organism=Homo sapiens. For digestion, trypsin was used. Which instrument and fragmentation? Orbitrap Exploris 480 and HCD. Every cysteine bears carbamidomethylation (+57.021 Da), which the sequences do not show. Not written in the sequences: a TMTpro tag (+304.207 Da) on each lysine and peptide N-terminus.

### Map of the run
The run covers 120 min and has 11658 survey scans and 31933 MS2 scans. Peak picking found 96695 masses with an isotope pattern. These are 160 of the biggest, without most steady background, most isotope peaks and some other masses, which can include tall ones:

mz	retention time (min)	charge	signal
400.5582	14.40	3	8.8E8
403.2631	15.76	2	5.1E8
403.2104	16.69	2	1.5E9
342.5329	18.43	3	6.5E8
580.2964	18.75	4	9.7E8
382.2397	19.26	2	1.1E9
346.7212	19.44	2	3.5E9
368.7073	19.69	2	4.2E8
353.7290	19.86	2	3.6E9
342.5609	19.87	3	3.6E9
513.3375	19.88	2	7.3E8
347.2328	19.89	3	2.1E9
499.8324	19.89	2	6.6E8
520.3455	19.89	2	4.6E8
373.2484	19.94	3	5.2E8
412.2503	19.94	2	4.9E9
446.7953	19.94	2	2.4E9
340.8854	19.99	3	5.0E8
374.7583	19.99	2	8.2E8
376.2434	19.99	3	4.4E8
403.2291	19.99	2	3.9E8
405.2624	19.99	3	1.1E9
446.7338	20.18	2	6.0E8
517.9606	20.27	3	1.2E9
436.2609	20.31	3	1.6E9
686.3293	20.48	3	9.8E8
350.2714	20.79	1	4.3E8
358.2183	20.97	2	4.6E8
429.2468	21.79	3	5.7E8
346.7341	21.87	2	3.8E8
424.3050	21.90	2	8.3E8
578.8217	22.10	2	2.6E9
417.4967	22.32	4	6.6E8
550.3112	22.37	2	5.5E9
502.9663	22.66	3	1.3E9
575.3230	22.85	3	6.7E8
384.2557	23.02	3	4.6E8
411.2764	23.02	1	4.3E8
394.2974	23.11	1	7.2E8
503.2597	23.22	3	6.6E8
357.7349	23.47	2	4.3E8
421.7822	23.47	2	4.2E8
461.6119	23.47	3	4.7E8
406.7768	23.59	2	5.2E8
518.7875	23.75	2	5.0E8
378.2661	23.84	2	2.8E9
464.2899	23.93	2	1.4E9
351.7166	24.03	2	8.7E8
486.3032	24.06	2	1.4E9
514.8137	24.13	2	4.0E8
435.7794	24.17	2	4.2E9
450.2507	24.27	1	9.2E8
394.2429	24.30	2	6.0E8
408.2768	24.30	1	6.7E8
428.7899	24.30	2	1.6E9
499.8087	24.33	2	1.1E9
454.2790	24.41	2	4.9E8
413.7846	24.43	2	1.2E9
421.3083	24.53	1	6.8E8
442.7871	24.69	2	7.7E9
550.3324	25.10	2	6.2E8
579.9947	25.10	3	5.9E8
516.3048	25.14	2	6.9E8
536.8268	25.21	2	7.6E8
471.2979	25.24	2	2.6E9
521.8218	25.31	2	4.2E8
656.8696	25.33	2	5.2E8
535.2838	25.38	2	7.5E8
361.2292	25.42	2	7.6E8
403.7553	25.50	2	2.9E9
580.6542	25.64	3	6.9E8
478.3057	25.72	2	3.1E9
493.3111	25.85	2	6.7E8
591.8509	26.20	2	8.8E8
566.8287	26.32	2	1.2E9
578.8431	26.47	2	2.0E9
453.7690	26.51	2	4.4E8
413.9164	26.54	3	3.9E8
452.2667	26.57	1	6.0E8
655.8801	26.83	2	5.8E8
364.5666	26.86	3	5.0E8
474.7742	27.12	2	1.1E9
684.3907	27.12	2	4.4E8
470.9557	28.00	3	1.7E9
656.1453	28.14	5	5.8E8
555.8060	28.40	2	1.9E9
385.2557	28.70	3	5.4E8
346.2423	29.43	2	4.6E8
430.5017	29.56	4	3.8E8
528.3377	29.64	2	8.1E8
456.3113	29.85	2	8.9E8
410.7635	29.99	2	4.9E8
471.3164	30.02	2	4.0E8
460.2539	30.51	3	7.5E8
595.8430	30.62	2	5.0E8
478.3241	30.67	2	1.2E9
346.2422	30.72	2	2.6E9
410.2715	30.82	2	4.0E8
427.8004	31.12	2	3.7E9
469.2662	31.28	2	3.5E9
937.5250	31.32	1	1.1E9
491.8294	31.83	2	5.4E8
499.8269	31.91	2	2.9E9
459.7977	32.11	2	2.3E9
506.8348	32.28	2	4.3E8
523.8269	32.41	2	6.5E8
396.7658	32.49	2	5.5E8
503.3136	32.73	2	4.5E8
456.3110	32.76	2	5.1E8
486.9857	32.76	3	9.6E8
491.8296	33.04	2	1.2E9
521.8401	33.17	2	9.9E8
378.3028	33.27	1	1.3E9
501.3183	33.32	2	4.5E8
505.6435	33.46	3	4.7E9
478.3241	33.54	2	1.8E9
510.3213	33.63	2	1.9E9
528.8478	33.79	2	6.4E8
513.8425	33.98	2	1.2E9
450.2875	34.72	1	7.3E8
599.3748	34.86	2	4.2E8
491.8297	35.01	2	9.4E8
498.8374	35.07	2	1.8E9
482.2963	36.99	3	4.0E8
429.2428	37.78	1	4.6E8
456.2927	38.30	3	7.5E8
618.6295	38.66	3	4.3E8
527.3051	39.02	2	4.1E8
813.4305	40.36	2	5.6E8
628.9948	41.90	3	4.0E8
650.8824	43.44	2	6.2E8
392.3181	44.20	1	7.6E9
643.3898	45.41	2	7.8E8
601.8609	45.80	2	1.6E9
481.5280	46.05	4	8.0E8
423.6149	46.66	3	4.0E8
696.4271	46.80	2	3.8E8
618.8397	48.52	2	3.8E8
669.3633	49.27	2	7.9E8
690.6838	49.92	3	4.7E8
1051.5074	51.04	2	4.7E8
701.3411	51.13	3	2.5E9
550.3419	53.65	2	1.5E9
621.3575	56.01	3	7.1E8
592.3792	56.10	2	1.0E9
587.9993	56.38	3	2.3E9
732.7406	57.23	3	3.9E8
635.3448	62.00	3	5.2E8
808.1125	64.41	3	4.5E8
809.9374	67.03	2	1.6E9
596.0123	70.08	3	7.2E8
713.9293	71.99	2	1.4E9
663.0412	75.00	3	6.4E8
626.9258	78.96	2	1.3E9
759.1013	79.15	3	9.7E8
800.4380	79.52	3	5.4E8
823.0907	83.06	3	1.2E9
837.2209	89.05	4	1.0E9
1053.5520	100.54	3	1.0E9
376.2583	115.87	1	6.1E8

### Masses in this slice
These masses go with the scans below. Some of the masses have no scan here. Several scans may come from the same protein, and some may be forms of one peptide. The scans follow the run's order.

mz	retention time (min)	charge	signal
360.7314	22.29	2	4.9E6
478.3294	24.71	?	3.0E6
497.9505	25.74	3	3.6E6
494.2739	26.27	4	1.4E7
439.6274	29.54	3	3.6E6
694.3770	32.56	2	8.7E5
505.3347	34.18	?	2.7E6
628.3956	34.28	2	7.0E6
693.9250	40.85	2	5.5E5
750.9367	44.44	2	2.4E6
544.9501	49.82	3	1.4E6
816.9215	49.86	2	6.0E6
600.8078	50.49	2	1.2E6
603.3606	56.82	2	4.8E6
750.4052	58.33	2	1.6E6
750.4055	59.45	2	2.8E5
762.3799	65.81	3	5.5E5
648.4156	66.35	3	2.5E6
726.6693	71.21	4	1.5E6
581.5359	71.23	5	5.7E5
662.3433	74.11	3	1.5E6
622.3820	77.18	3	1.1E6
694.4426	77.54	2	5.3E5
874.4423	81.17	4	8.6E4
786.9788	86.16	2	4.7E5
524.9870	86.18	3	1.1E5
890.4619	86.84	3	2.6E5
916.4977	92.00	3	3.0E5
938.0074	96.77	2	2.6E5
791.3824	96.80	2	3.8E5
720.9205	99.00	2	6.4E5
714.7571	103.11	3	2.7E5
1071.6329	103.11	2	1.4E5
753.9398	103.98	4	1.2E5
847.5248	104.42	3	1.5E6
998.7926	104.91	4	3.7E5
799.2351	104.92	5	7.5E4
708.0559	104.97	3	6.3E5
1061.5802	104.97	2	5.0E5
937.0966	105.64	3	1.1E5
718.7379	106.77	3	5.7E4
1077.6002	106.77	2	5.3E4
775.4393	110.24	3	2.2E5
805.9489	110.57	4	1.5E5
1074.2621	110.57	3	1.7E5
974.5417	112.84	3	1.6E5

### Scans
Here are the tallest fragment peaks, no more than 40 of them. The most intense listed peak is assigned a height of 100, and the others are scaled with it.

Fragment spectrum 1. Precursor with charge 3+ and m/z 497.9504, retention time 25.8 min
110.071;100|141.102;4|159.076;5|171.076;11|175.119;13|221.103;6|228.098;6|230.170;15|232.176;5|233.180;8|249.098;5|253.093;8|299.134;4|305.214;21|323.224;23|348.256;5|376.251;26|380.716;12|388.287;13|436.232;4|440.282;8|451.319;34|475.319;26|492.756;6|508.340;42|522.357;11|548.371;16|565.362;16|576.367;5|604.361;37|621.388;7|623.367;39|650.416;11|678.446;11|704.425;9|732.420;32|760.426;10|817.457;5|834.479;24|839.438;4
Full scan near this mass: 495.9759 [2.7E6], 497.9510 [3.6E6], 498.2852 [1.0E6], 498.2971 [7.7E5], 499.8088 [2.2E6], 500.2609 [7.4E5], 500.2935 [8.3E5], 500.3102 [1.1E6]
Best hit: AVEQHN[Deamidated]GK
Match probability: 99%
Could also be: n/a
Peak annotations: 110.07 imm H; 253.09 internal HN[Deamidated]; 305.21 intact tag; 348.26 a1; 376.25 b1; 380.72 y4^2; 436.23 y5-NH3^2; 451.32 y1; 475.32 b2; 492.76 b6^2; 508.34 y2; 576.37 a3; 604.36 b3; 623.37 y3; 704.43 a4; 732.42 b4; 760.43 y4

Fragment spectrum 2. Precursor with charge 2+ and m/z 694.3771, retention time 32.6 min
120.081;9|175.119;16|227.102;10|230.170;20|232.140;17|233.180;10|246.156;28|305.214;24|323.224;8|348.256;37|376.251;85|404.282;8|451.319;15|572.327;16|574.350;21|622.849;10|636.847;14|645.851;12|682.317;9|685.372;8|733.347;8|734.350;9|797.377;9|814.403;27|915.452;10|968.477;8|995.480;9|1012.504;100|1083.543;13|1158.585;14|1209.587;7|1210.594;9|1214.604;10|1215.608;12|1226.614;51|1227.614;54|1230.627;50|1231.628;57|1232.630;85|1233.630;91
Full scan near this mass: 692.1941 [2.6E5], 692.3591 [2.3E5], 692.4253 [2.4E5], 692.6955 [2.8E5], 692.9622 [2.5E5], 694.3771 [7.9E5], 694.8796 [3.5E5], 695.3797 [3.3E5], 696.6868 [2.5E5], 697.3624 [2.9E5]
Best hit: APTPGTASREP
Match probability: 99%
Could also be: n/a
Peak annotations: 227.10 y2-H2O; 305.21 intact tag; 348.26 a1; 376.25 b1; 572.33 b9^2; 574.35 b3; 636.85 b10^2; 685.37 parent-H2O^2; 797.38 y8-NH3; 814.40 y8; 915.45 y9; 995.48 y10-NH3; 1012.50 y10

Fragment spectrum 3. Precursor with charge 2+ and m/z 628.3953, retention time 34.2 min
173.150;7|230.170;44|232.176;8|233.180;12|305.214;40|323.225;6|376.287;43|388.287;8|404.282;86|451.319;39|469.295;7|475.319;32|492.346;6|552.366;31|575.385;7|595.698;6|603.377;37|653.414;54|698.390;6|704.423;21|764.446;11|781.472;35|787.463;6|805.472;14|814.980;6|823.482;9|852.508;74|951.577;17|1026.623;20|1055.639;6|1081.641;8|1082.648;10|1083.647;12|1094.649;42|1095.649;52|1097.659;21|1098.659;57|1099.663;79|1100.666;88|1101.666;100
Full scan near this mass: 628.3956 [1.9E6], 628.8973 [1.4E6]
Best hit: GLGATTK
Match probability: 90%
Could also be: n/a
Peak annotations: 305.21 intact tag; 451.32 y1; 475.32 b2; 552.37 y2; 575.39 a4; 603.38 b4; 653.41 y3; 704.42 b5; 764.45 y5-NH3; 781.47 y5; 787.46 b6-H2O; 805.47 b6

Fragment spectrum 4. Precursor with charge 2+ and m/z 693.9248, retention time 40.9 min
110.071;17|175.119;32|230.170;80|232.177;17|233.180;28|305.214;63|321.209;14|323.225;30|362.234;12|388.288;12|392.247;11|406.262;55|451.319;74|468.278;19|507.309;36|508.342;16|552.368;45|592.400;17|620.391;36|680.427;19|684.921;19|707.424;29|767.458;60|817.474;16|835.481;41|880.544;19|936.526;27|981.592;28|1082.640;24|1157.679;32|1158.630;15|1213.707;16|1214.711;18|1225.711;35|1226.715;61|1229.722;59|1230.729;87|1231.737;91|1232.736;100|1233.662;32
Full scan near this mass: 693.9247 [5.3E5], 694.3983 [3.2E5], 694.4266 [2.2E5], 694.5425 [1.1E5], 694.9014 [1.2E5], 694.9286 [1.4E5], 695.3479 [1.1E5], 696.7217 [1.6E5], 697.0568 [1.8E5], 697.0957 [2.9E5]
Best hit: TTLSQTK
Match probability: 99%
Could also be: n/a
Peak annotations: 305.21 intact tag; 406.26 b1; 451.32 y1; 507.31 b2; 552.37 y2; 592.40 a3; 620.39 b3; 680.43 y3; 684.92 parent-H2O^2; 707.42 b4; 767.46 y4; 817.47 b5-H2O; 835.48 b5; 880.54 y5; 936.53 b6; 981.59 y6

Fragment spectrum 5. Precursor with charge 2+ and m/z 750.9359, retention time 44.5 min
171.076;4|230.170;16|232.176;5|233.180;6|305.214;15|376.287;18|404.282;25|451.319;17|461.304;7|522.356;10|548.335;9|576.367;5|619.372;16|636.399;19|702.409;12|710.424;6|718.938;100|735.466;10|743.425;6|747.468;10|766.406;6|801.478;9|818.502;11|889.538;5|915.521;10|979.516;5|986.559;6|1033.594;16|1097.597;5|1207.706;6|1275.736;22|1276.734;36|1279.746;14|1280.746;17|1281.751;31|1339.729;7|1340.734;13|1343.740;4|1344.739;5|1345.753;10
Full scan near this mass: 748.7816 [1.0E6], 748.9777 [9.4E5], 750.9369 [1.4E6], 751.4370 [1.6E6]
Best hit: VGSAM[Oxidation]VNAK
Match probability: 99%
Could also be: n/a
Peak annotations: 305.21 intact tag; 376.29 a1; 404.28 b1; 451.32 y1; 461.30 b2; 522.36 y2; 548.34 b3; 619.37 b4; 636.40 y3; 702.41 b5-CH4SO; 718.94 parent-CH4SO^2; 735.47 y4; 766.41 b5; 801.48 b6-CH4SO; 818.50 y5-CH4SO; 889.54 y6-CH4SO; 915.52 b7-CH4SO; 979.52 b7; 986.56 b8-CH4SO; 1033.59 y8-CH4SO; 1097.60 y8

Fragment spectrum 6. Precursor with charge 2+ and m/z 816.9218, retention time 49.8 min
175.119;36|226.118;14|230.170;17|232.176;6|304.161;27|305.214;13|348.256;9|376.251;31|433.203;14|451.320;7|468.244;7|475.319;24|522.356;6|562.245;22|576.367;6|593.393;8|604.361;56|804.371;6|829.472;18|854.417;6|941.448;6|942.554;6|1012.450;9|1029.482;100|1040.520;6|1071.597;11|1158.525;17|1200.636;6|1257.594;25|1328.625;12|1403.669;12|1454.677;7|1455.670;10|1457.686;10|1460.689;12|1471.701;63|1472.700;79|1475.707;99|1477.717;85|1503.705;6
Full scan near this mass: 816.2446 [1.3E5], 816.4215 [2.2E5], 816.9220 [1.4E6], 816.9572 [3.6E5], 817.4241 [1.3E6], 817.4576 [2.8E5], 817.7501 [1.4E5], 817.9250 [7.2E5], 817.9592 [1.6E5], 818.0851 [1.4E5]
Best hit: AVEPQLQ[Deamidated]EEER
Match probability: 99%
Could also be: n/a
Peak annotations: 175.12 y1; 226.12 internal PQ; 304.16 y2; 305.21 intact tag; 348.26 a1; 376.25 b1; 433.20 y3; 468.24 internal EPQL; 475.32 b2; 562.25 y4; 576.37 a3; 604.36 b3; 804.37 y6; 829.47 b5; 942.55 b6; 1012.45 y8-NH3; 1029.48 y8; 1071.60 b7; 1158.53 y9; 1200.64 b8; 1257.59 y10

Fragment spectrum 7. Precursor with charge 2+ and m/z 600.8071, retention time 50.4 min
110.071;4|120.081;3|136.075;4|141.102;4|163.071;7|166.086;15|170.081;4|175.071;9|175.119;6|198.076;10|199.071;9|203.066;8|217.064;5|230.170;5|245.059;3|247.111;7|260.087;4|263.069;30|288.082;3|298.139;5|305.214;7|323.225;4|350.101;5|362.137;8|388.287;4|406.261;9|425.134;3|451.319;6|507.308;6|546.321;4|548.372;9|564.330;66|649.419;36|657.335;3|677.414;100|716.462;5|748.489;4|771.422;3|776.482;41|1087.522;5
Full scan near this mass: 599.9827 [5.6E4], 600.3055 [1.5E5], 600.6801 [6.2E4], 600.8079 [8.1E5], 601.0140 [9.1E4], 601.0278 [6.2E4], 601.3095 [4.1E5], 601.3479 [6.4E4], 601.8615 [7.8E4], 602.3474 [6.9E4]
Best hit: TTGIVM[Oxidation]DSG
Match probability: 99%
Could also be: n/a
Peak annotations: 163.07 y2; 175.07 internal DS-CO; 203.07 internal DS; 247.11 internal VM[Oxidation]; 260.09 y3-H2O; 263.07 internal M[Oxidation]D; 305.21 intact tag; 350.10 internal M[Oxidation]DS; 362.14 internal VM[Oxidation]D; 406.26 b1; 425.13 y4; 507.31 b2; 546.32 b3-H2O; 564.33 b3; 649.42 a4; 677.41 b4; 748.49 a5; 776.48 b5

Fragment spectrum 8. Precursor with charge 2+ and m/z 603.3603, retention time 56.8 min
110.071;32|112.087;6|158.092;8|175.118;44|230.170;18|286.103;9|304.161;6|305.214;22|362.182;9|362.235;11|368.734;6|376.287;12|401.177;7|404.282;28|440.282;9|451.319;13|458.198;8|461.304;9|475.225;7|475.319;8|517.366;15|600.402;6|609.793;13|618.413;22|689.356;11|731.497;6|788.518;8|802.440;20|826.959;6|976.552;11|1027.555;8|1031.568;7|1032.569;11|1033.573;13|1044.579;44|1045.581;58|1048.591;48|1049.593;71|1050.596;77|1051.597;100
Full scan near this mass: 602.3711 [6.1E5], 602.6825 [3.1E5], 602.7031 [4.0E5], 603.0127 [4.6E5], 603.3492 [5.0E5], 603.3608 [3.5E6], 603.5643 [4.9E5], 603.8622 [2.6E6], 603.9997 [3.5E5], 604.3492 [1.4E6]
Best hit: VITIGNER
Match probability: 99%
Could also be: n/a
Peak annotations: 112.09 imm R-NH3; 158.09 y1-NH3; 175.12 y1; 304.16 y2; 305.21 intact tag; 376.29 a1; 401.18 y3-NH3; 404.28 b1; 458.20 y4-NH3; 475.23 y4; 517.37 b2; 600.40 b3-H2O; 618.41 b3; 689.36 y6; 731.50 b4; 788.52 b5; 802.44 y7

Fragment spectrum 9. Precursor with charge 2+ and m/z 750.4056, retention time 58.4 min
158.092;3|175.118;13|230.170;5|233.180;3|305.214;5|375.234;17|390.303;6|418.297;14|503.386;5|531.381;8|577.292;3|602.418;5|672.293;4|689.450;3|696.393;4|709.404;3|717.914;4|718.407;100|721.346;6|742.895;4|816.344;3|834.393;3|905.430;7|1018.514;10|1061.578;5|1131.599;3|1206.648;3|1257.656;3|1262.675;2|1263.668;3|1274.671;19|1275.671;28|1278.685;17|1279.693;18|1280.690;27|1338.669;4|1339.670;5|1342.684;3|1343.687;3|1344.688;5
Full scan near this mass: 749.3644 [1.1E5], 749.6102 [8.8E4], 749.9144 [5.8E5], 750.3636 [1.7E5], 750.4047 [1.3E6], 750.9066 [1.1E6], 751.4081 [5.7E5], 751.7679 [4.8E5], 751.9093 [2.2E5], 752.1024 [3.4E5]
Best hit: LIASM[Oxidation]SSDSLR
Match probability: 99%
Could also be: n/a
Peak annotations: 158.09 y1-NH3; 175.12 y1; 305.21 intact tag; 375.23 y3; 390.30 a1; 418.30 b1; 503.39 a2; 531.38 b2; 577.29 y5; 602.42 b3; 689.45 b4; 718.41 parent-CH4SO^2; 834.39 y8-CH4SO; 905.43 y9-CH4SO; 1018.51 y10-CH4SO; 1061.58 b8-CH4SO

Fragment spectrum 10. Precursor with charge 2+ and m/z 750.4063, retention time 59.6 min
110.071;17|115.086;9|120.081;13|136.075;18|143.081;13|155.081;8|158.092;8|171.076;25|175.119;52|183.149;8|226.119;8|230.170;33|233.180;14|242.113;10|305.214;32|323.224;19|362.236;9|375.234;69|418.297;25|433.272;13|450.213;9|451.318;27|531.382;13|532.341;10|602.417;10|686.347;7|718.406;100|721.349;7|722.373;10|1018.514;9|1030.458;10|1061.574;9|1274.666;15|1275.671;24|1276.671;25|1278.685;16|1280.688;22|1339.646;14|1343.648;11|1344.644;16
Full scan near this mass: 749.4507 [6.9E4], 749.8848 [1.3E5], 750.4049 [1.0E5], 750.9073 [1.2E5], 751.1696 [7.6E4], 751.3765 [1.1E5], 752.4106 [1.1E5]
Same precursor as scan 9. Recurring here: that scan's b1, b2, b3, y1 and y3.
Best hit: LIASM[Oxidation]SSDSLR
Match probability: 98%
Could also be: n/a
Peak annotations: 158.09 y1-NH3; 175.12 y1; 305.21 intact tag; 375.23 y3; 418.30 b1; 531.38 b2; 602.42 b3; 718.41 parent-CH4SO^2; 1018.51 y10-CH4SO; 1061.57 b8-CH4SO

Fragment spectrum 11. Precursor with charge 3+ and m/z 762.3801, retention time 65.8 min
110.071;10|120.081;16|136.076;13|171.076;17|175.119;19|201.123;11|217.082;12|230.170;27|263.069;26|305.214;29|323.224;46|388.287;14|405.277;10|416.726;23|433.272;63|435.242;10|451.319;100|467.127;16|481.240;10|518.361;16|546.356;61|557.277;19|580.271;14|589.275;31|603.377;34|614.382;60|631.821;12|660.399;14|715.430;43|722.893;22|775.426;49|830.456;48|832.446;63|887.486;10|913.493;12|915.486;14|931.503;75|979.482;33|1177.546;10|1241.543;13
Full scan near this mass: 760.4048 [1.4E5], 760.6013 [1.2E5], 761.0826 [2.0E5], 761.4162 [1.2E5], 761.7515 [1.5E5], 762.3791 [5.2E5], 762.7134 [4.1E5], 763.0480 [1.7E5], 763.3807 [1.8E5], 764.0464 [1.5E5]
Best hit: QIGGDGM[Oxidation]M[Oxidation]DITDTYK
Match probability: 99%
Could also be: n/a
Peak annotations: 136.08 imm Y; 217.08 internal TD; 263.07 internal M[Oxidation]D; 305.21 intact tag; 405.28 a1; 433.27 b1; 451.32 y1; 467.13 internal DGM[Oxidation]M[Oxidation]; 518.36 a2; 546.36 b2; 603.38 b3; 614.38 y2; 660.40 b4; 715.43 y3; 775.43 b5; 830.46 y4; 832.45 b6; 913.49 y5-H2O; 915.49 b7-CH4SO; 931.50 y5; 979.48 b7; 1177.55 b9-CH4SO; 1241.54 b9

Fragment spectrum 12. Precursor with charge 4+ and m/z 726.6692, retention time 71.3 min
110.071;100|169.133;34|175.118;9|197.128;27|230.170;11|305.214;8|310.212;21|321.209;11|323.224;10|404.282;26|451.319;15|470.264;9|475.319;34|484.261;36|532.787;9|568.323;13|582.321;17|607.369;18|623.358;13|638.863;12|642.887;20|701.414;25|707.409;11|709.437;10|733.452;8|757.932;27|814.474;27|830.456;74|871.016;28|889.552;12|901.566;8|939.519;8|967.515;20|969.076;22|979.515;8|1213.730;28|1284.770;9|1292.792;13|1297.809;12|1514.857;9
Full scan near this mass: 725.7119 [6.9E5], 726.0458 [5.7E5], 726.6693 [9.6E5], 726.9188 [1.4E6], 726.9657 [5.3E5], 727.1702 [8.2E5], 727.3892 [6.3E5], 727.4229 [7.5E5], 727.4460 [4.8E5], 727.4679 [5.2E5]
Best hit: VAPEEHPVLLTEAPLNPKANR
Match probability: 99%
Could also be: n/a
Peak annotations: 110.07 imm H; 169.13 internal PV-CO; 175.12 y1; 197.13 internal PV; 305.21 intact tag; 310.21 internal PVL; 404.28 b1; 475.32 b2; 484.26 b6^2; 532.79 b7^2; 582.32 b8^2; 607.37 y8^2; 638.86 b9^2; 642.89 y9^2; 701.41 b4; 707.41 y10^2; 757.93 y11^2; 814.47 y12^2; 830.46 b5; 871.02 y13^2; 889.55 y5; 939.52 a6; 967.52 b6; 969.08 y15^2; 1213.73 y8; 1284.77 y9; 1514.86 y11

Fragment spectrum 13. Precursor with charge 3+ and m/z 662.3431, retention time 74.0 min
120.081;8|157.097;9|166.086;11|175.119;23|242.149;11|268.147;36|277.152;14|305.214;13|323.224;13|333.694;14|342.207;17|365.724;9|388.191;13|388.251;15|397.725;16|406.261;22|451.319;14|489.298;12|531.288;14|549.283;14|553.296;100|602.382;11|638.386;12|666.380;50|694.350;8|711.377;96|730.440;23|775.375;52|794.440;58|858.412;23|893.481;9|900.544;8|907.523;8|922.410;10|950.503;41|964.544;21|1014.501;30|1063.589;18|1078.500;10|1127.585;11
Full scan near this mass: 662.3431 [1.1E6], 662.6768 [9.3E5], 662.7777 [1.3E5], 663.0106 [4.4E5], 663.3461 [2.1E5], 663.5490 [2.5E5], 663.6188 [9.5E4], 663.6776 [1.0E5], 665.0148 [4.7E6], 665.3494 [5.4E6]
Best hit: TM[Oxidation]LQIGVMPM[Dioxidation]LNER
Match probability: 45%
Could also be: TM[Oxidation]LQIGVM[Dioxidation]PMLNER (45%)
Same sequence; the site is what is uncertain.
Peak annotations (top candidate): 175.12 y1; 305.21 intact tag; 406.26 b1; 489.30 b2-CH4SO; 531.29 y4; 553.30 b2; 602.38 b3-CH4SO; 638.39 a3; 666.38 b3; 730.44 b4-CH4SO; 794.44 b4; 900.54 b6-CH4SO; 907.52 b5; 922.41 y7; 964.54 b6; 1078.50 y9

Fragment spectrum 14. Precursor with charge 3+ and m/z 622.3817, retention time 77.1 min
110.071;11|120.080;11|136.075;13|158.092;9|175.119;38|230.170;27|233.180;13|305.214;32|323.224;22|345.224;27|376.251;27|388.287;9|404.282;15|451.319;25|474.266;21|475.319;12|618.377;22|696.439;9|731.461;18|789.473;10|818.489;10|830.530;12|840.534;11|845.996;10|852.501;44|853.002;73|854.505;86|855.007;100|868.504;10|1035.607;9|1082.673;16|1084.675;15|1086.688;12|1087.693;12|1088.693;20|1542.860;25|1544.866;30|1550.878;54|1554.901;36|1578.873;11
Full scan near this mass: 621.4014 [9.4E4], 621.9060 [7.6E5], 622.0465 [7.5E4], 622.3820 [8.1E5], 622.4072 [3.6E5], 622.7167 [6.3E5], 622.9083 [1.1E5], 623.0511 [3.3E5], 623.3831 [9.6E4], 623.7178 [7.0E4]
Best hit: ALELVKQ[Deamidated]EGLR
Match probability: 99%
Could also be: n/a
Peak annotations: 158.09 y1-NH3; 175.12 y1; 305.21 intact tag; 345.22 y3; 376.25 b1; 474.27 y4; 618.38 b3; 696.44 b7^2; 731.46 b4; 789.47 b9^2; 830.53 b5; 1035.61 y6

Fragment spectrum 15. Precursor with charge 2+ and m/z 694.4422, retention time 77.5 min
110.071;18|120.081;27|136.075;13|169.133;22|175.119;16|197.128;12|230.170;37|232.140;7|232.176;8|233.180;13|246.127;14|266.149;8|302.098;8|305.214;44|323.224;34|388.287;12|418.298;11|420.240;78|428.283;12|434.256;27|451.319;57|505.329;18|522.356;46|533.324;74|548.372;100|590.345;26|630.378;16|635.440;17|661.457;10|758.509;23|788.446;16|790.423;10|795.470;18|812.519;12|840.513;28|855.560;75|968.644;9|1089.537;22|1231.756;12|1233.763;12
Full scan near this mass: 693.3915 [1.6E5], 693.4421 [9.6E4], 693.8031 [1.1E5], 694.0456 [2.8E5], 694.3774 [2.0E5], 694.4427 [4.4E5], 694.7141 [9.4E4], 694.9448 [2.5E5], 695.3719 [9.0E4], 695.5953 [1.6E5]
Best hit: DLPPLPK
Match probability: 99%
Could also be: n/a
Peak annotations: 305.21 intact tag; 420.24 b1; 428.28 y5^2; 451.32 y1; 505.33 a2; 533.32 b2; 548.37 y2; 630.38 b3; 661.46 y3; 758.51 y4; 812.52 a5; 840.51 b5; 855.56 y5; 968.64 y6

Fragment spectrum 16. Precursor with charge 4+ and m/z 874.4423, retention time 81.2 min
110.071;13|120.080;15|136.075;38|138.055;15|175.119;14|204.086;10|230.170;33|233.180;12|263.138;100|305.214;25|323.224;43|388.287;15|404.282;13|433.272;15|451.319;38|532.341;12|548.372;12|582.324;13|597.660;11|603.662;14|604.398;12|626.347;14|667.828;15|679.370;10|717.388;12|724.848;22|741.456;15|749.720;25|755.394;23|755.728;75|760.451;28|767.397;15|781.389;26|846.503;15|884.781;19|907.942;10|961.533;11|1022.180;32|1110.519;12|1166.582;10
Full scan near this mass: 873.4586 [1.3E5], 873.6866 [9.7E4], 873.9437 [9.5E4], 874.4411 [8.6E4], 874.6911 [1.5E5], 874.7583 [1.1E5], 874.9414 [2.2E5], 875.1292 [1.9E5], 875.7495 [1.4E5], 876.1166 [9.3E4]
Best hit: VVGDREN[Deamidated]GSDNLPSSAGSGDKPLSDPAPF
Match probability: 40%
Could also be: n/a
Peak annotations: 120.08 imm F; 263.14 y2; 305.21 intact tag; 404.28 b1; 667.83 b10^2; 724.85 b11^2; 781.39 b12^2; 884.78 b21^3; 907.94 b15-H2O^2; 1022.18 b25^3; 1110.52 b20^2

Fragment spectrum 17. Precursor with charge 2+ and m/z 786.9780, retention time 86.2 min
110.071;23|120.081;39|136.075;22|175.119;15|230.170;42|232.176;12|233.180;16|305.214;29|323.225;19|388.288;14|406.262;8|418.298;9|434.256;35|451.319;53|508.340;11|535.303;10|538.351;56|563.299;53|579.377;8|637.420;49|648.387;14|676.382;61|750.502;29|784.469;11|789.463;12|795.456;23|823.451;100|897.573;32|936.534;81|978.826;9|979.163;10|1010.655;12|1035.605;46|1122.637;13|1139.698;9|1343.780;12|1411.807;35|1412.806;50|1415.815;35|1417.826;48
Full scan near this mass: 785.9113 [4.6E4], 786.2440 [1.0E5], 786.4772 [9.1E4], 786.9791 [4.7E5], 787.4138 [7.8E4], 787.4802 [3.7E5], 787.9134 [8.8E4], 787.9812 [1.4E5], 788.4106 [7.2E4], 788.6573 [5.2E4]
Best hit: EELFIVSK
Match probability: 99%
Could also be: n/a
Peak annotations: 120.08 imm F; 305.21 intact tag; 406.26 a1; 434.26 b1; 451.32 y1; 535.30 a2; 538.35 y2; 563.30 b2; 637.42 y3; 648.39 a3; 676.38 b3; 750.50 y4; 795.46 a4; 823.45 b4; 897.57 y5; 936.53 b5; 1010.66 y6; 1035.61 b6; 1122.64 b7; 1139.70 y7

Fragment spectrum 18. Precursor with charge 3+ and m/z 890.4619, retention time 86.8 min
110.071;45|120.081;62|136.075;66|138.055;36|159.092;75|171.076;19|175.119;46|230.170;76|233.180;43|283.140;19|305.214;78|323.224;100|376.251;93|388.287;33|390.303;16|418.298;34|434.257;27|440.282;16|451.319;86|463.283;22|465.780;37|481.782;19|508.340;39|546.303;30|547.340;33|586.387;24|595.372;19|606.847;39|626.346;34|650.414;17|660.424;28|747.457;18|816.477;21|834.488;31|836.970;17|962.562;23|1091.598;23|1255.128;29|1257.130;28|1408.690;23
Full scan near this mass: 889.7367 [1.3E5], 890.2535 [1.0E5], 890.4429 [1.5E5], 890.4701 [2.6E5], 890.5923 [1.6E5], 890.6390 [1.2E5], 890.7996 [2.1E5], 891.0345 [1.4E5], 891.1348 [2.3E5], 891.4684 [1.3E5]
Best hit: ELLSSWLQSDDEPEKER
Match probability: 90%
Could also be: n/a
Peak annotations: 159.09 imm W; 175.12 y1; 305.21 intact tag; 434.26 b1; 481.78 y5^2; 546.30 y6^2; 547.34 b2; 660.42 b3; 747.46 b4; 816.48 b5-H2O; 834.49 b5; 962.56 y5; 1091.60 y6; 1408.69 y9

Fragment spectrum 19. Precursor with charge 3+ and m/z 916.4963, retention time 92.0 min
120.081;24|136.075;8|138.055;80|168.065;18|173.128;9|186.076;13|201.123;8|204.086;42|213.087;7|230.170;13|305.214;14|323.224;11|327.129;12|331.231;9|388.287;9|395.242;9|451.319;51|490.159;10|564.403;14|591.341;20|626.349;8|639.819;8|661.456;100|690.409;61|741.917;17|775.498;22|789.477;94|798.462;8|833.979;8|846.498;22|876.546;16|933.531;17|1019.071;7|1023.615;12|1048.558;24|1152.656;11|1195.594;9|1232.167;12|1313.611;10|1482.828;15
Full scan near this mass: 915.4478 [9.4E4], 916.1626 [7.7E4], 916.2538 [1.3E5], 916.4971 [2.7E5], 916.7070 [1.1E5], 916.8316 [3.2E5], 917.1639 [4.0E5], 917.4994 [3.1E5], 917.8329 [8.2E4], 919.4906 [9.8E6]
Best hit: GTQVVGSDM[Oxidation]TVTVEFTNPLK
Match probability: 99%
Could also be: n/a
Peak annotations: 120.08 imm F; 173.13 internal TV-CO; 201.12 internal TV; 305.21 intact tag; 331.23 y3^2; 451.32 y1; 564.40 y2; 591.34 b3; 661.46 y3; 690.41 b4; 775.50 y4; 789.48 b5; 846.50 b6; 876.55 y5; 933.53 b7; 1023.62 y6; 1048.56 b8; 1152.66 y7; 1195.59 b9

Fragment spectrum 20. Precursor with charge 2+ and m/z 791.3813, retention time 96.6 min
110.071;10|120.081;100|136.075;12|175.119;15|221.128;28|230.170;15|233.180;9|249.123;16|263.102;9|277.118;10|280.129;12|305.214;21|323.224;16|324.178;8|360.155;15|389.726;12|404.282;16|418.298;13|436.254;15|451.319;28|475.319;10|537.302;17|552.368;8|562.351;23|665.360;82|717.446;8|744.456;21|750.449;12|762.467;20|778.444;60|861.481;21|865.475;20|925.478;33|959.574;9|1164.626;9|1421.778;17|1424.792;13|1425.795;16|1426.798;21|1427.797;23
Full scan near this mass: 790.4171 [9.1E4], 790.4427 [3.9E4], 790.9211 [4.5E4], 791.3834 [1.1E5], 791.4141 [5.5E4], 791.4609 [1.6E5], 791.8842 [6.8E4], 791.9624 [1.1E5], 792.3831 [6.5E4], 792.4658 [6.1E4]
Best hit: MTQIM[Oxidation]FETFN
Match probability: 99%
Could also be: n/a
Peak annotations: 120.08 imm F; 263.10 y2-NH3; 280.13 y2; 305.21 intact tag; 436.25 b1; 537.30 b2; 665.36 b3; 750.45 a4; 778.44 b4; 861.48 b5-CH4SO; 925.48 b5

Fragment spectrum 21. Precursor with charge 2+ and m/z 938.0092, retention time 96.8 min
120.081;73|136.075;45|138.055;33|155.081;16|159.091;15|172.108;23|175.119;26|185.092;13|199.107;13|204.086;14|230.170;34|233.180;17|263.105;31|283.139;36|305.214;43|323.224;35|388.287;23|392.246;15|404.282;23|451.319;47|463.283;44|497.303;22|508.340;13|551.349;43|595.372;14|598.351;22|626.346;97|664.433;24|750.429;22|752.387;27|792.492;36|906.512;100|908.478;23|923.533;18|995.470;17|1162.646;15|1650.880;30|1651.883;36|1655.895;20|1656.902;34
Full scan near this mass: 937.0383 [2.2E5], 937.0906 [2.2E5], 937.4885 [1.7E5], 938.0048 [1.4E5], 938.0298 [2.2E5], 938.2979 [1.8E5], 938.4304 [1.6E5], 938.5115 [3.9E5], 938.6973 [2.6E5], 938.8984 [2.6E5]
Best hit: M[Oxidation]YVAVWTPYGVLR
Match probability: 60%
Could also be: n/a
Peak annotations: 136.08 imm Y; 159.09 imm W; 175.12 y1; 305.21 intact tag

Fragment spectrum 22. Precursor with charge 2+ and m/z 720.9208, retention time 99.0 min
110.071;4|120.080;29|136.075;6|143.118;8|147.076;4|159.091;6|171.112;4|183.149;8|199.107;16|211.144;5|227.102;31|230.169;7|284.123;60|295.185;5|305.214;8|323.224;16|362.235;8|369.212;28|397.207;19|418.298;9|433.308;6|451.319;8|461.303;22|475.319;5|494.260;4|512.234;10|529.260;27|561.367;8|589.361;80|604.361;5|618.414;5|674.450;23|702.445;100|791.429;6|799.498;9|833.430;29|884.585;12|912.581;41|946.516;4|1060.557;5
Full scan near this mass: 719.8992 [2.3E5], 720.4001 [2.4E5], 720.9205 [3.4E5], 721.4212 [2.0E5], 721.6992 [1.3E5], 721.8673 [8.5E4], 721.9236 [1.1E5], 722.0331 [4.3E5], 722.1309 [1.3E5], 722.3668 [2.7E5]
Best hit: GVQIPLPEGIN
Match probability: 99%
Could also be: n/a
Peak annotations: 143.12 internal GI-CO; 171.11 internal GI; 183.15 internal IP-CO; 199.11 internal PE-CO; 211.14 internal IP; 227.10 internal PE; 284.12 internal PEG; 305.21 intact tag; 362.24 b1; 397.21 internal LPEG; 433.31 a2; 461.30 b2; 494.26 internal PLPEG; 512.23 y5-NH3; 529.26 y5; 561.37 a3; 589.36 b3; 674.45 a4; 702.45 b4; 799.50 b5; 884.59 a6; 912.58 b6

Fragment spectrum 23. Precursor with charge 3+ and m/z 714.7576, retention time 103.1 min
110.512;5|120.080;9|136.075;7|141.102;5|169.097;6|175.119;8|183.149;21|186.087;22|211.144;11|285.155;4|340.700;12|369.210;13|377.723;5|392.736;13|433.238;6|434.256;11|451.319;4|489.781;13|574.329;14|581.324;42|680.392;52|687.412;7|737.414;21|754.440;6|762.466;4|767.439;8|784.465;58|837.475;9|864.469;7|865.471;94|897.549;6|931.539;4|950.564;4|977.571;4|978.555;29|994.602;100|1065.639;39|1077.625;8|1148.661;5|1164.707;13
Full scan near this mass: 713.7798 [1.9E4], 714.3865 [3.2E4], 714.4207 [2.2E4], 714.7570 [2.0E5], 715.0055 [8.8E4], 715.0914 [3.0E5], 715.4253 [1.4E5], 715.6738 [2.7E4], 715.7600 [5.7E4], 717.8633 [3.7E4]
Best hit: EFVGQLVAPLPLGTGALR
Match probability: 99%
Could also be: n/a
Peak annotations: 120.08 imm F; 141.10 internal AP-CO; 169.10 internal AP; 175.12 y1; 183.15 internal PL-CO; 186.09 internal GQ; 211.14 internal PL; 285.16 internal VGQ; 369.21 internal PLGT; 392.74 y8^2; 434.26 b1; 574.33 y6; 581.32 b2; 680.39 b3; 687.41 y7; 737.41 b4; 767.44 y8-NH3; 784.47 y8; 837.48 a5; 865.47 b5; 897.55 y9; 950.56 a6; 977.57 y10-NH3; 978.56 b6; 994.60 y10; 1065.64 y11; 1077.63 b7; 1148.66 b8; 1164.71 y12

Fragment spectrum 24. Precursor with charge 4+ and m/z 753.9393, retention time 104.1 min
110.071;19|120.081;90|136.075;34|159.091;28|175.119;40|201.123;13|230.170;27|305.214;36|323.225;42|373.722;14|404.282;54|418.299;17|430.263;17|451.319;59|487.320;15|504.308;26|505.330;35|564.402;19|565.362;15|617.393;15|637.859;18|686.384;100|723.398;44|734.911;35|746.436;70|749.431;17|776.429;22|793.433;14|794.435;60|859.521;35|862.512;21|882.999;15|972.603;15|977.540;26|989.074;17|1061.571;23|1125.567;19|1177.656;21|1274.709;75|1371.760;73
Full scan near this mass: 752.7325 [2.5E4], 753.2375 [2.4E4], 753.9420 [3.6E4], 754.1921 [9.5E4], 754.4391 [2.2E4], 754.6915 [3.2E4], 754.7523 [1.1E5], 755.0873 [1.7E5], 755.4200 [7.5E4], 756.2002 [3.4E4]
Best hit: AGALQ[Deamidated]LLLVGDKVPHDLDM[Oxidation]LLR
Match probability: 90%
Could also be: n/a
Peak annotations: 110.07 imm H; 175.12 y1; 305.21 intact tag; 504.31 b3; 617.39 b4; 746.44 b5; 749.43 parent-H2O^4; 776.43 y6; 859.52 b6; 972.60 b7; 1061.57 y9-CH4SO; 1125.57 y9

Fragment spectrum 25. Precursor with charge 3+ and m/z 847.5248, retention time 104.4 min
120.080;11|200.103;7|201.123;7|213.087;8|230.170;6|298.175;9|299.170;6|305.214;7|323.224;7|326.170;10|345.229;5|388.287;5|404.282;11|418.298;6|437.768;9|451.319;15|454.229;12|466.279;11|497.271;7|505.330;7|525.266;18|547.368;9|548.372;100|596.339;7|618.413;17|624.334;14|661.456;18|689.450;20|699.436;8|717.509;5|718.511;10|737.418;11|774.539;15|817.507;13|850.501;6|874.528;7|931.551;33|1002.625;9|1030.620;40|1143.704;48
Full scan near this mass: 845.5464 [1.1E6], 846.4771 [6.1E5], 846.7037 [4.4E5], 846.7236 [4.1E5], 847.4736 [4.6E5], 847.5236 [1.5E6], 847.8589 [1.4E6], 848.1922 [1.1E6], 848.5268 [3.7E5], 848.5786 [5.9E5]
Best hit: VTIAQGGVLPN[Deamidated]IQAVLLPK
Match probability: 55%
Could also be: VTIAQGGVLPNIQ[Deamidated]AVLLPK (35%)
Same sequence; the site is what is uncertain.
Peak annotations (top candidate): 200.10 internal AQ; 213.09 internal PN[Deamidated]; 299.17 internal QAV; 305.21 intact tag; 326.17 internal LPN[Deamidated]; 404.28 b1; 451.32 y1; 454.23 internal PN[Deamidated]IQ; 505.33 b2; 525.27 internal PN[Deamidated]IQA; 548.37 y2; 618.41 b3; 624.33 internal PN[Deamidated]IQAV; 661.46 y3; 689.45 b4; 699.44 y10^2; 774.54 y4; 817.51 b5; 874.53 b6; 931.55 b7; 1002.63 a8; 1030.62 b8; 1143.70 b9

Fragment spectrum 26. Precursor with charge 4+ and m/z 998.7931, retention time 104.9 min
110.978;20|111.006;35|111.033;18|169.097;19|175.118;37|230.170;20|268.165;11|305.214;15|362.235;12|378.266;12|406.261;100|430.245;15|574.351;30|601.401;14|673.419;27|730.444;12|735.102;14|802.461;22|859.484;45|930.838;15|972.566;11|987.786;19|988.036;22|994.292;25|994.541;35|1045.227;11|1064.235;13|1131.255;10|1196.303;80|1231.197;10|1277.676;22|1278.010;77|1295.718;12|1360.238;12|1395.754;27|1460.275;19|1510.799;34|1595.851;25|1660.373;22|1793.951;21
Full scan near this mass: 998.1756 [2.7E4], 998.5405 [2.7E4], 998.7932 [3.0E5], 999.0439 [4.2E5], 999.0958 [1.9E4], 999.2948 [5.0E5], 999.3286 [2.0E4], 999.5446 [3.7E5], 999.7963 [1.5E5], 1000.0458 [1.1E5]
Best hit: TPAVEGLTEAEEEELRAELTKVEEEIVTLR
Match probability: 99%
Could also be: n/a
Peak annotations: 169.10 internal PA; 175.12 y1; 268.17 internal PAV; 305.21 intact tag; 378.27 a1; 406.26 b1; 430.25 y7^2; 574.35 b3; 601.40 y5; 673.42 b4; 730.44 y6; 735.10 y16^3; 802.46 b5; 859.48 b6; 930.84 y21^3; 972.57 b7; 994.29 parent-H2O^4; 994.54 parent-NH3^4; 1045.23 b23^3; 1064.24 y25^3; 1131.26 b25^3; 1196.30 y29^3; 1231.20 y18^2; 1295.72 y19^2; 1360.24 y20^2; 1395.75 y21^2; 1460.28 y22^2; 1510.80 y23^2; 1595.85 y25^2; 1660.37 y26^2; 1793.95 y29^2

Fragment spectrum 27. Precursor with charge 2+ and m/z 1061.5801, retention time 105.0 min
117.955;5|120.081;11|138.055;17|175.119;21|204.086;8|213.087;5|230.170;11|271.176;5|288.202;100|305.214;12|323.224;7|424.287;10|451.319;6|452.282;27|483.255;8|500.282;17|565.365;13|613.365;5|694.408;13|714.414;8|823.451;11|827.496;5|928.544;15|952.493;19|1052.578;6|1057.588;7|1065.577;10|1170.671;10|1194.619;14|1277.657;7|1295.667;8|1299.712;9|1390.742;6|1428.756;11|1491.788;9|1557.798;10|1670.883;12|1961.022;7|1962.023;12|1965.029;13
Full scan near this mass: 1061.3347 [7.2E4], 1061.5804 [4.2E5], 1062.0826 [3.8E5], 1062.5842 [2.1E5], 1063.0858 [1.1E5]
Best hit: FLEQ[Deamidated]ELETITIPDLR
Match probability: 99%
Could also be: n/a
Peak annotations: 120.08 imm F; 175.12 y1; 213.09 internal PD; 271.18 y2-NH3; 288.20 y2; 305.21 intact tag; 424.29 a1; 452.28 b1; 483.26 y4-NH3; 500.28 y4; 565.37 b2; 613.37 y5; 694.41 b3; 714.41 y6; 823.45 b4; 827.50 y7; 928.54 y8; 952.49 b5; 1052.58 parent-H2O^2; 1057.59 y9; 1065.58 b6; 1170.67 y10; 1194.62 b7; 1277.66 b8-H2O; 1295.67 b8; 1299.71 y11; 1390.74 b9-H2O; 1428.76 y12; 1491.79 b10-H2O; 1557.80 y13; 1670.88 y14

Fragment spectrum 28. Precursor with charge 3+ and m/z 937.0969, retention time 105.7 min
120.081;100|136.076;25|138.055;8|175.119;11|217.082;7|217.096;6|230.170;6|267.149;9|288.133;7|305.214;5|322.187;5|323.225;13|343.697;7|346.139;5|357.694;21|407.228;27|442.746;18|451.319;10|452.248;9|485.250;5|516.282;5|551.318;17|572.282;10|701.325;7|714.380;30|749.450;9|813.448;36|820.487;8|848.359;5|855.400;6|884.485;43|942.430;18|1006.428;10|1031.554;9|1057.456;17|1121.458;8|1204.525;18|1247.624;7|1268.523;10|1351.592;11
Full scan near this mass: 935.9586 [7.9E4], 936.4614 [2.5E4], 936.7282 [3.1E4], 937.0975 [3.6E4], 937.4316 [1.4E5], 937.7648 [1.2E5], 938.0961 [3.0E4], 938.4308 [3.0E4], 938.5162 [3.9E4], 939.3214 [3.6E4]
Best hit: M[Oxidation]VYVAFSEFFFDSAM[Oxidation]ESYFR
Match probability: 99%
Could also be: n/a
Peak annotations: 120.08 imm F; 136.08 imm Y; 175.12 y1; 217.08 internal SE; 305.21 intact tag; 322.19 y2; 452.25 b1; 485.25 y3; 551.32 b2; 572.28 y4; 701.33 y5; 714.38 b3; 749.45 b4-CH4SO; 813.45 b4; 820.49 b5-CH4SO; 848.36 y6; 855.40 y7-CH4SO; 884.49 b5; 942.43 y8-CH4SO; 1006.43 y8; 1031.55 b6; 1057.46 y9-CH4SO; 1121.46 y9; 1204.53 y10-CH4SO; 1247.62 b8; 1268.52 y10; 1351.59 y11-CH4SO

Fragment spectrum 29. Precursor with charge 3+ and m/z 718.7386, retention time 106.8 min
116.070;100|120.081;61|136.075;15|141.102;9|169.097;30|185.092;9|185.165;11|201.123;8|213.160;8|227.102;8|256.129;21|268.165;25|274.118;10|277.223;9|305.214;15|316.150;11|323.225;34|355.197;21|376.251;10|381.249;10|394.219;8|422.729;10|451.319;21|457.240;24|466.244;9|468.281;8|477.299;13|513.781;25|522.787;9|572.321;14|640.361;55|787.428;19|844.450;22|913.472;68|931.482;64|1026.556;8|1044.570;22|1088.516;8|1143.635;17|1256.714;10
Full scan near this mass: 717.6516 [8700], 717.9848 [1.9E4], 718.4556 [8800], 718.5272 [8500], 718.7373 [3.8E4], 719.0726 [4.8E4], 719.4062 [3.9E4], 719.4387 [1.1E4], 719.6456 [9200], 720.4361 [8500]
Best hit: ATYFGSIVLLSPAVIDSP
Match probability: 99%
Could also be: n/a
Peak annotations: 116.07 y1; 120.08 imm F; 136.08 imm Y; 141.10 internal PA-CO; 169.10 internal PA; 185.09 y2-H2O; 185.17 internal IV-CO; 201.12 internal SI; 213.16 internal IV; 256.13 internal SPA; 268.17 internal PAV; 305.21 intact tag; 316.15 internal IDS; 355.20 internal SPAV; 376.25 b1; 381.25 internal PAVI; 477.30 b2; 640.36 b3; 787.43 b4; 844.45 b5; 913.47 b6-H2O; 931.48 b6; 1026.56 b7-H2O; 1044.57 b7; 1143.64 b8; 1256.71 b9

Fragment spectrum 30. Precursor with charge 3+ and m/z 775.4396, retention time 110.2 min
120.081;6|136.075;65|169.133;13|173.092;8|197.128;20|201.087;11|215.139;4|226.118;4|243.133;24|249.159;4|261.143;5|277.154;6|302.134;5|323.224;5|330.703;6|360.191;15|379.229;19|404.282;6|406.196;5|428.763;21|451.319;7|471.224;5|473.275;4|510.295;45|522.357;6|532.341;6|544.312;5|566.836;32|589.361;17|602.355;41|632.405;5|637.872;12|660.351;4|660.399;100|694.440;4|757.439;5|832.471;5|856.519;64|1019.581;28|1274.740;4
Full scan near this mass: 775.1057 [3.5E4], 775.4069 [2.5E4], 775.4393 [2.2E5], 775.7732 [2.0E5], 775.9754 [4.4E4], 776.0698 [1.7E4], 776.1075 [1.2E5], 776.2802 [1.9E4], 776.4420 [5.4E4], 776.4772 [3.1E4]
Best hit: VGAGAPVYLAAVLEYLTAEI
Match probability: 90%
Could also be: n/a
Peak annotations: 136.08 imm Y; 169.13 internal PV-CO; 173.09 internal TA; 197.13 internal PV; 201.09 internal AE; 215.14 internal LT; 226.12 internal GAP; 243.13 y2-H2O; 249.16 internal YL-CO; 261.14 y2; 277.15 internal YL; 302.13 internal TAE; 360.19 internal PVY; 404.28 b1; 406.20 internal LEY; 473.28 internal PVYL; 532.34 b3; 544.31 internal PVYLA; 589.36 b4; 632.41 a5; 660.40 b5; 856.52 b7; 1019.58 b8; 1274.74 b11

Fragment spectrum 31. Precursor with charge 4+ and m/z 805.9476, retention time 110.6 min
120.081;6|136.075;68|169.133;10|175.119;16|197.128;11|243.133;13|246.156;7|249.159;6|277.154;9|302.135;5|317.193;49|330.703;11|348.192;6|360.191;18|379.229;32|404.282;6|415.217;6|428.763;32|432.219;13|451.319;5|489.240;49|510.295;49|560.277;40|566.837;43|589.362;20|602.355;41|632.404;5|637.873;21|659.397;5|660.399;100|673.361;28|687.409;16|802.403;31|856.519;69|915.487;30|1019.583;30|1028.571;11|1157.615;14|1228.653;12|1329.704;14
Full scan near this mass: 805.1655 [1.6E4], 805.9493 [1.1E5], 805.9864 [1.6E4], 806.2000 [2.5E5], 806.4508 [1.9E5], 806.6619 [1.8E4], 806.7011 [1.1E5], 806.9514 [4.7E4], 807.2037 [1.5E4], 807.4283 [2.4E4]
Against scan 30, the neutral mass is about 896.46 Da heavier. Recurring here: scan 30's b1, b4, b5, b7 and b8. Shifted by that mass: that scan's y2 to 1157.62 (y11 here).
Best hit: VGAGAPVYLAAVLEYLTAEILELAGN[Deamidated]AAR
Match probability: 99%
Could also be: n/a
Peak annotations: 136.08 imm Y; 169.13 internal PV-CO; 175.12 y1; 197.13 internal PV; 243.13 internal LE; 246.16 y2; 249.16 internal YL-CO; 277.15 internal YL; 302.14 internal TAE; 317.19 y3; 348.19 internal YLA; 360.19 internal PVY; 404.28 b1; 415.22 internal LTAE; 432.22 y4; 489.24 y5; 560.28 y6; 589.36 b4; 632.40 a5; 660.40 b5; 673.36 y7; 802.40 y8; 856.52 b7; 915.49 y9; 1019.58 b8; 1028.57 y10; 1157.62 y11; 1228.65 y12; 1329.70 y13

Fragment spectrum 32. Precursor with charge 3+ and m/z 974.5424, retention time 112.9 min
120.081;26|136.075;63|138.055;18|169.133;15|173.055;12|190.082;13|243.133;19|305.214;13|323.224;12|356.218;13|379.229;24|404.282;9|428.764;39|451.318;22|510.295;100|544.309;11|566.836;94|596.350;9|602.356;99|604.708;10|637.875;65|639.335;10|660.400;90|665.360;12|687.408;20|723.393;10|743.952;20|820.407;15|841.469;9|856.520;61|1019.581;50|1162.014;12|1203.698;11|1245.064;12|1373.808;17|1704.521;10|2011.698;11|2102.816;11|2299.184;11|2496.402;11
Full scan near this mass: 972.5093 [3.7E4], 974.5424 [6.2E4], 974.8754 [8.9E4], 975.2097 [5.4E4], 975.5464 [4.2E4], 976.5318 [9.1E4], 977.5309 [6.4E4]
Against scan 30, the neutral mass is about 597.31 Da heavier. The peaks in common include that scan's b1, b5, b7 and b8.
Best hit: VGAGAPVYLAAVLEYLTAEILELAGN
Match probability: 90%
Could also be: n/a
Peak annotations: 136.08 imm Y; 173.06 y2-NH3; 190.08 y2; 305.21 intact tag; 356.22 internal EIL; 404.28 b1; 544.31 internal PVYLA; 660.40 b5; 856.52 b7; 1019.58 b8; 1203.70 b10; 1373.81 b12

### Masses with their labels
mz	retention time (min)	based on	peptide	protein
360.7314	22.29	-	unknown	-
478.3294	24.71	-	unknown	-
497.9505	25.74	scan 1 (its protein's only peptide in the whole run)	AVEQHN[Deamidated]GK	TXNDC17 (rests on one peptide)
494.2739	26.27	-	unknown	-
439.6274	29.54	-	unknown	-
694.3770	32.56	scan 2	APTPGTASREP	VWA1
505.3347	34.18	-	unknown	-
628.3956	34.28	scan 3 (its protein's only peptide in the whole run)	GLGATTK	KIFC1 (rests on one peptide)
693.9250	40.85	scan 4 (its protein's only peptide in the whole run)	TTLSQTK	MYO1B (rests on one peptide)
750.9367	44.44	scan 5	VGSAM[Oxidation]VNAK	F13A1
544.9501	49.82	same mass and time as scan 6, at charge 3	AVEPQLQ[Deamidated]EEER	PLTP
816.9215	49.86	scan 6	AVEPQLQ[Deamidated]EEER	PLTP
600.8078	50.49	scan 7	TTGIVM[Oxidation]DSG	ACTB (or a close relative)
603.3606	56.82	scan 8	VITIGNER	ACTB (or a close relative)
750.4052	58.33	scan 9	LIASM[Oxidation]SSDSLR	F13A1
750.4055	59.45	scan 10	LIASM[Oxidation]SSDSLR	F13A1
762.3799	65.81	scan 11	QIGGDGM[Oxidation]M[Oxidation]DITDTYK	F13A1
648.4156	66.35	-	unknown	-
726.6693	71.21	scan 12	VAPEEHPVLLTEAPLNPKANR	ACTB (or a close relative)
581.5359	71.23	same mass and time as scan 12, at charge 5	VAPEEHPVLLTEAPLNPKANR	ACTB (or a close relative)
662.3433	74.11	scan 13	TM[Oxidation]LQIGVMPM[Dioxidation]LNER (site uncertain)	PLTP
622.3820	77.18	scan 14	ALELVKQ[Deamidated]EGLR	PLTP
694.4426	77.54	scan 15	DLPPLPK	ITIH5
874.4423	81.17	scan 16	VVGDREN[Deamidated]GSDNLPSSAGSGDKPLSDPAPF (only a guess)	TPD52L2, if the peptide is right
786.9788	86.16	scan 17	EELFIVSK	AKR1B1
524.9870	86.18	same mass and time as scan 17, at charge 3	EELFIVSK	AKR1B1
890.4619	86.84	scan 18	ELLSSWLQSDDEPEKER	ITIH5
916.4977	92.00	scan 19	GTQVVGSDM[Oxidation]TVTVEFTNPLK	F13A1
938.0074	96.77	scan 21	M[Oxidation]YVAVWTPYGVLR (uncertain)	F13A1, if the peptide is right
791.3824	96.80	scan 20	MTQIM[Oxidation]FETFN	ACTB (or a close relative)
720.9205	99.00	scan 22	GVQIPLPEGIN	PLTP
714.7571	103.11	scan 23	EFVGQLVAPLPLGTGALR	VWA1
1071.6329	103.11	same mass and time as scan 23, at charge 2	EFVGQLVAPLPLGTGALR	VWA1
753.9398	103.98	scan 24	AGALQ[Deamidated]LLLVGDKVPHDLDM[Oxidation]LLR	PLTP
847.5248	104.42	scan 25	VTIAQGGVLPN[Deamidated]IQAVLLPK (site uncertain)	H2AC7 (or a close relative)
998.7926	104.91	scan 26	TPAVEGLTEAEEEELRAELTKVEEEIVTLR	TPD52L2
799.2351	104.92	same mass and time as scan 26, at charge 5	TPAVEGLTEAEEEELRAELTKVEEEIVTLR	TPD52L2
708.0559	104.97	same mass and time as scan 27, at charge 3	FLEQ[Deamidated]ELETITIPDLR	PLTP
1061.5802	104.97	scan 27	FLEQ[Deamidated]ELETITIPDLR	PLTP
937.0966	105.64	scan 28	M[Oxidation]VYVAFSEFFFDSAM[Oxidation]ESYFR	PLTP
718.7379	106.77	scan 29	ATYFGSIVLLSPAVIDSP	PLTP
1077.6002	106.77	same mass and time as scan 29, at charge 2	ATYFGSIVLLSPAVIDSP	PLTP
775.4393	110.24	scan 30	VGAGAPVYLAAVLEYLTAEI	H2AC7 (or a close relative)
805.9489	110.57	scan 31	VGAGAPVYLAAVLEYLTAEILELAGN[Deamidated]AAR	H2AC7 (or a close relative)
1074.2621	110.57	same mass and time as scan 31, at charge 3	VGAGAPVYLAAVLEYLTAEILELAGN[Deamidated]AAR	H2AC7 (or a close relative)
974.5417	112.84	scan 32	VGAGAPVYLAAVLEYLTAEILELAGN	H2AC7 (or a close relative)

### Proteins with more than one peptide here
- Scans 2 and 23: 2 peptides of von Willebrand factor A domain-containing protein 1 (VWA1, Q6PCB0). These scans cover residues 55-72 and 435-445 of its 445 residues.
- Scans 5, 9, 10, 11 and 19: 4 peptides of Coagulation factor XIII A chain (F13A1, P00488). These scans cover residues 262-270, 469-483, 639-658 and 706-716 of its 732 residues. Scan 21 may belong here too.
- Scans 6, 13, 14, 22, 24, 27, 28 and 29: 8 peptides of Phospholipid transfer protein (PLTP, P55058). These scans cover residues 30-55, 252-322, 416-429 and 433-443 of its 493 residues.
- Scans 7, 8, 12 and 20: 4 peptides of Actin, cytoplasmic 1 (ACTB, P60709). These scans cover residues 96-116, 119-128, 148-156 and 247-254 of its 375 residues. Each could also come from a close relative.
- Scans 15 and 18: 2 peptides of Inter-alpha-trypsin inhibitor heavy chain H5 (ITIH5, Q86UX2). These scans cover residues 288-294 and 584-600 of its 942 residues.
- Scans 25, 30, 31 and 32: 4 peptides of Histone H2A type 1-D (H2AC7, P20671). These scans cover residues 44-72 and 101-119 of its 130 residues. Each could also come from a close relative.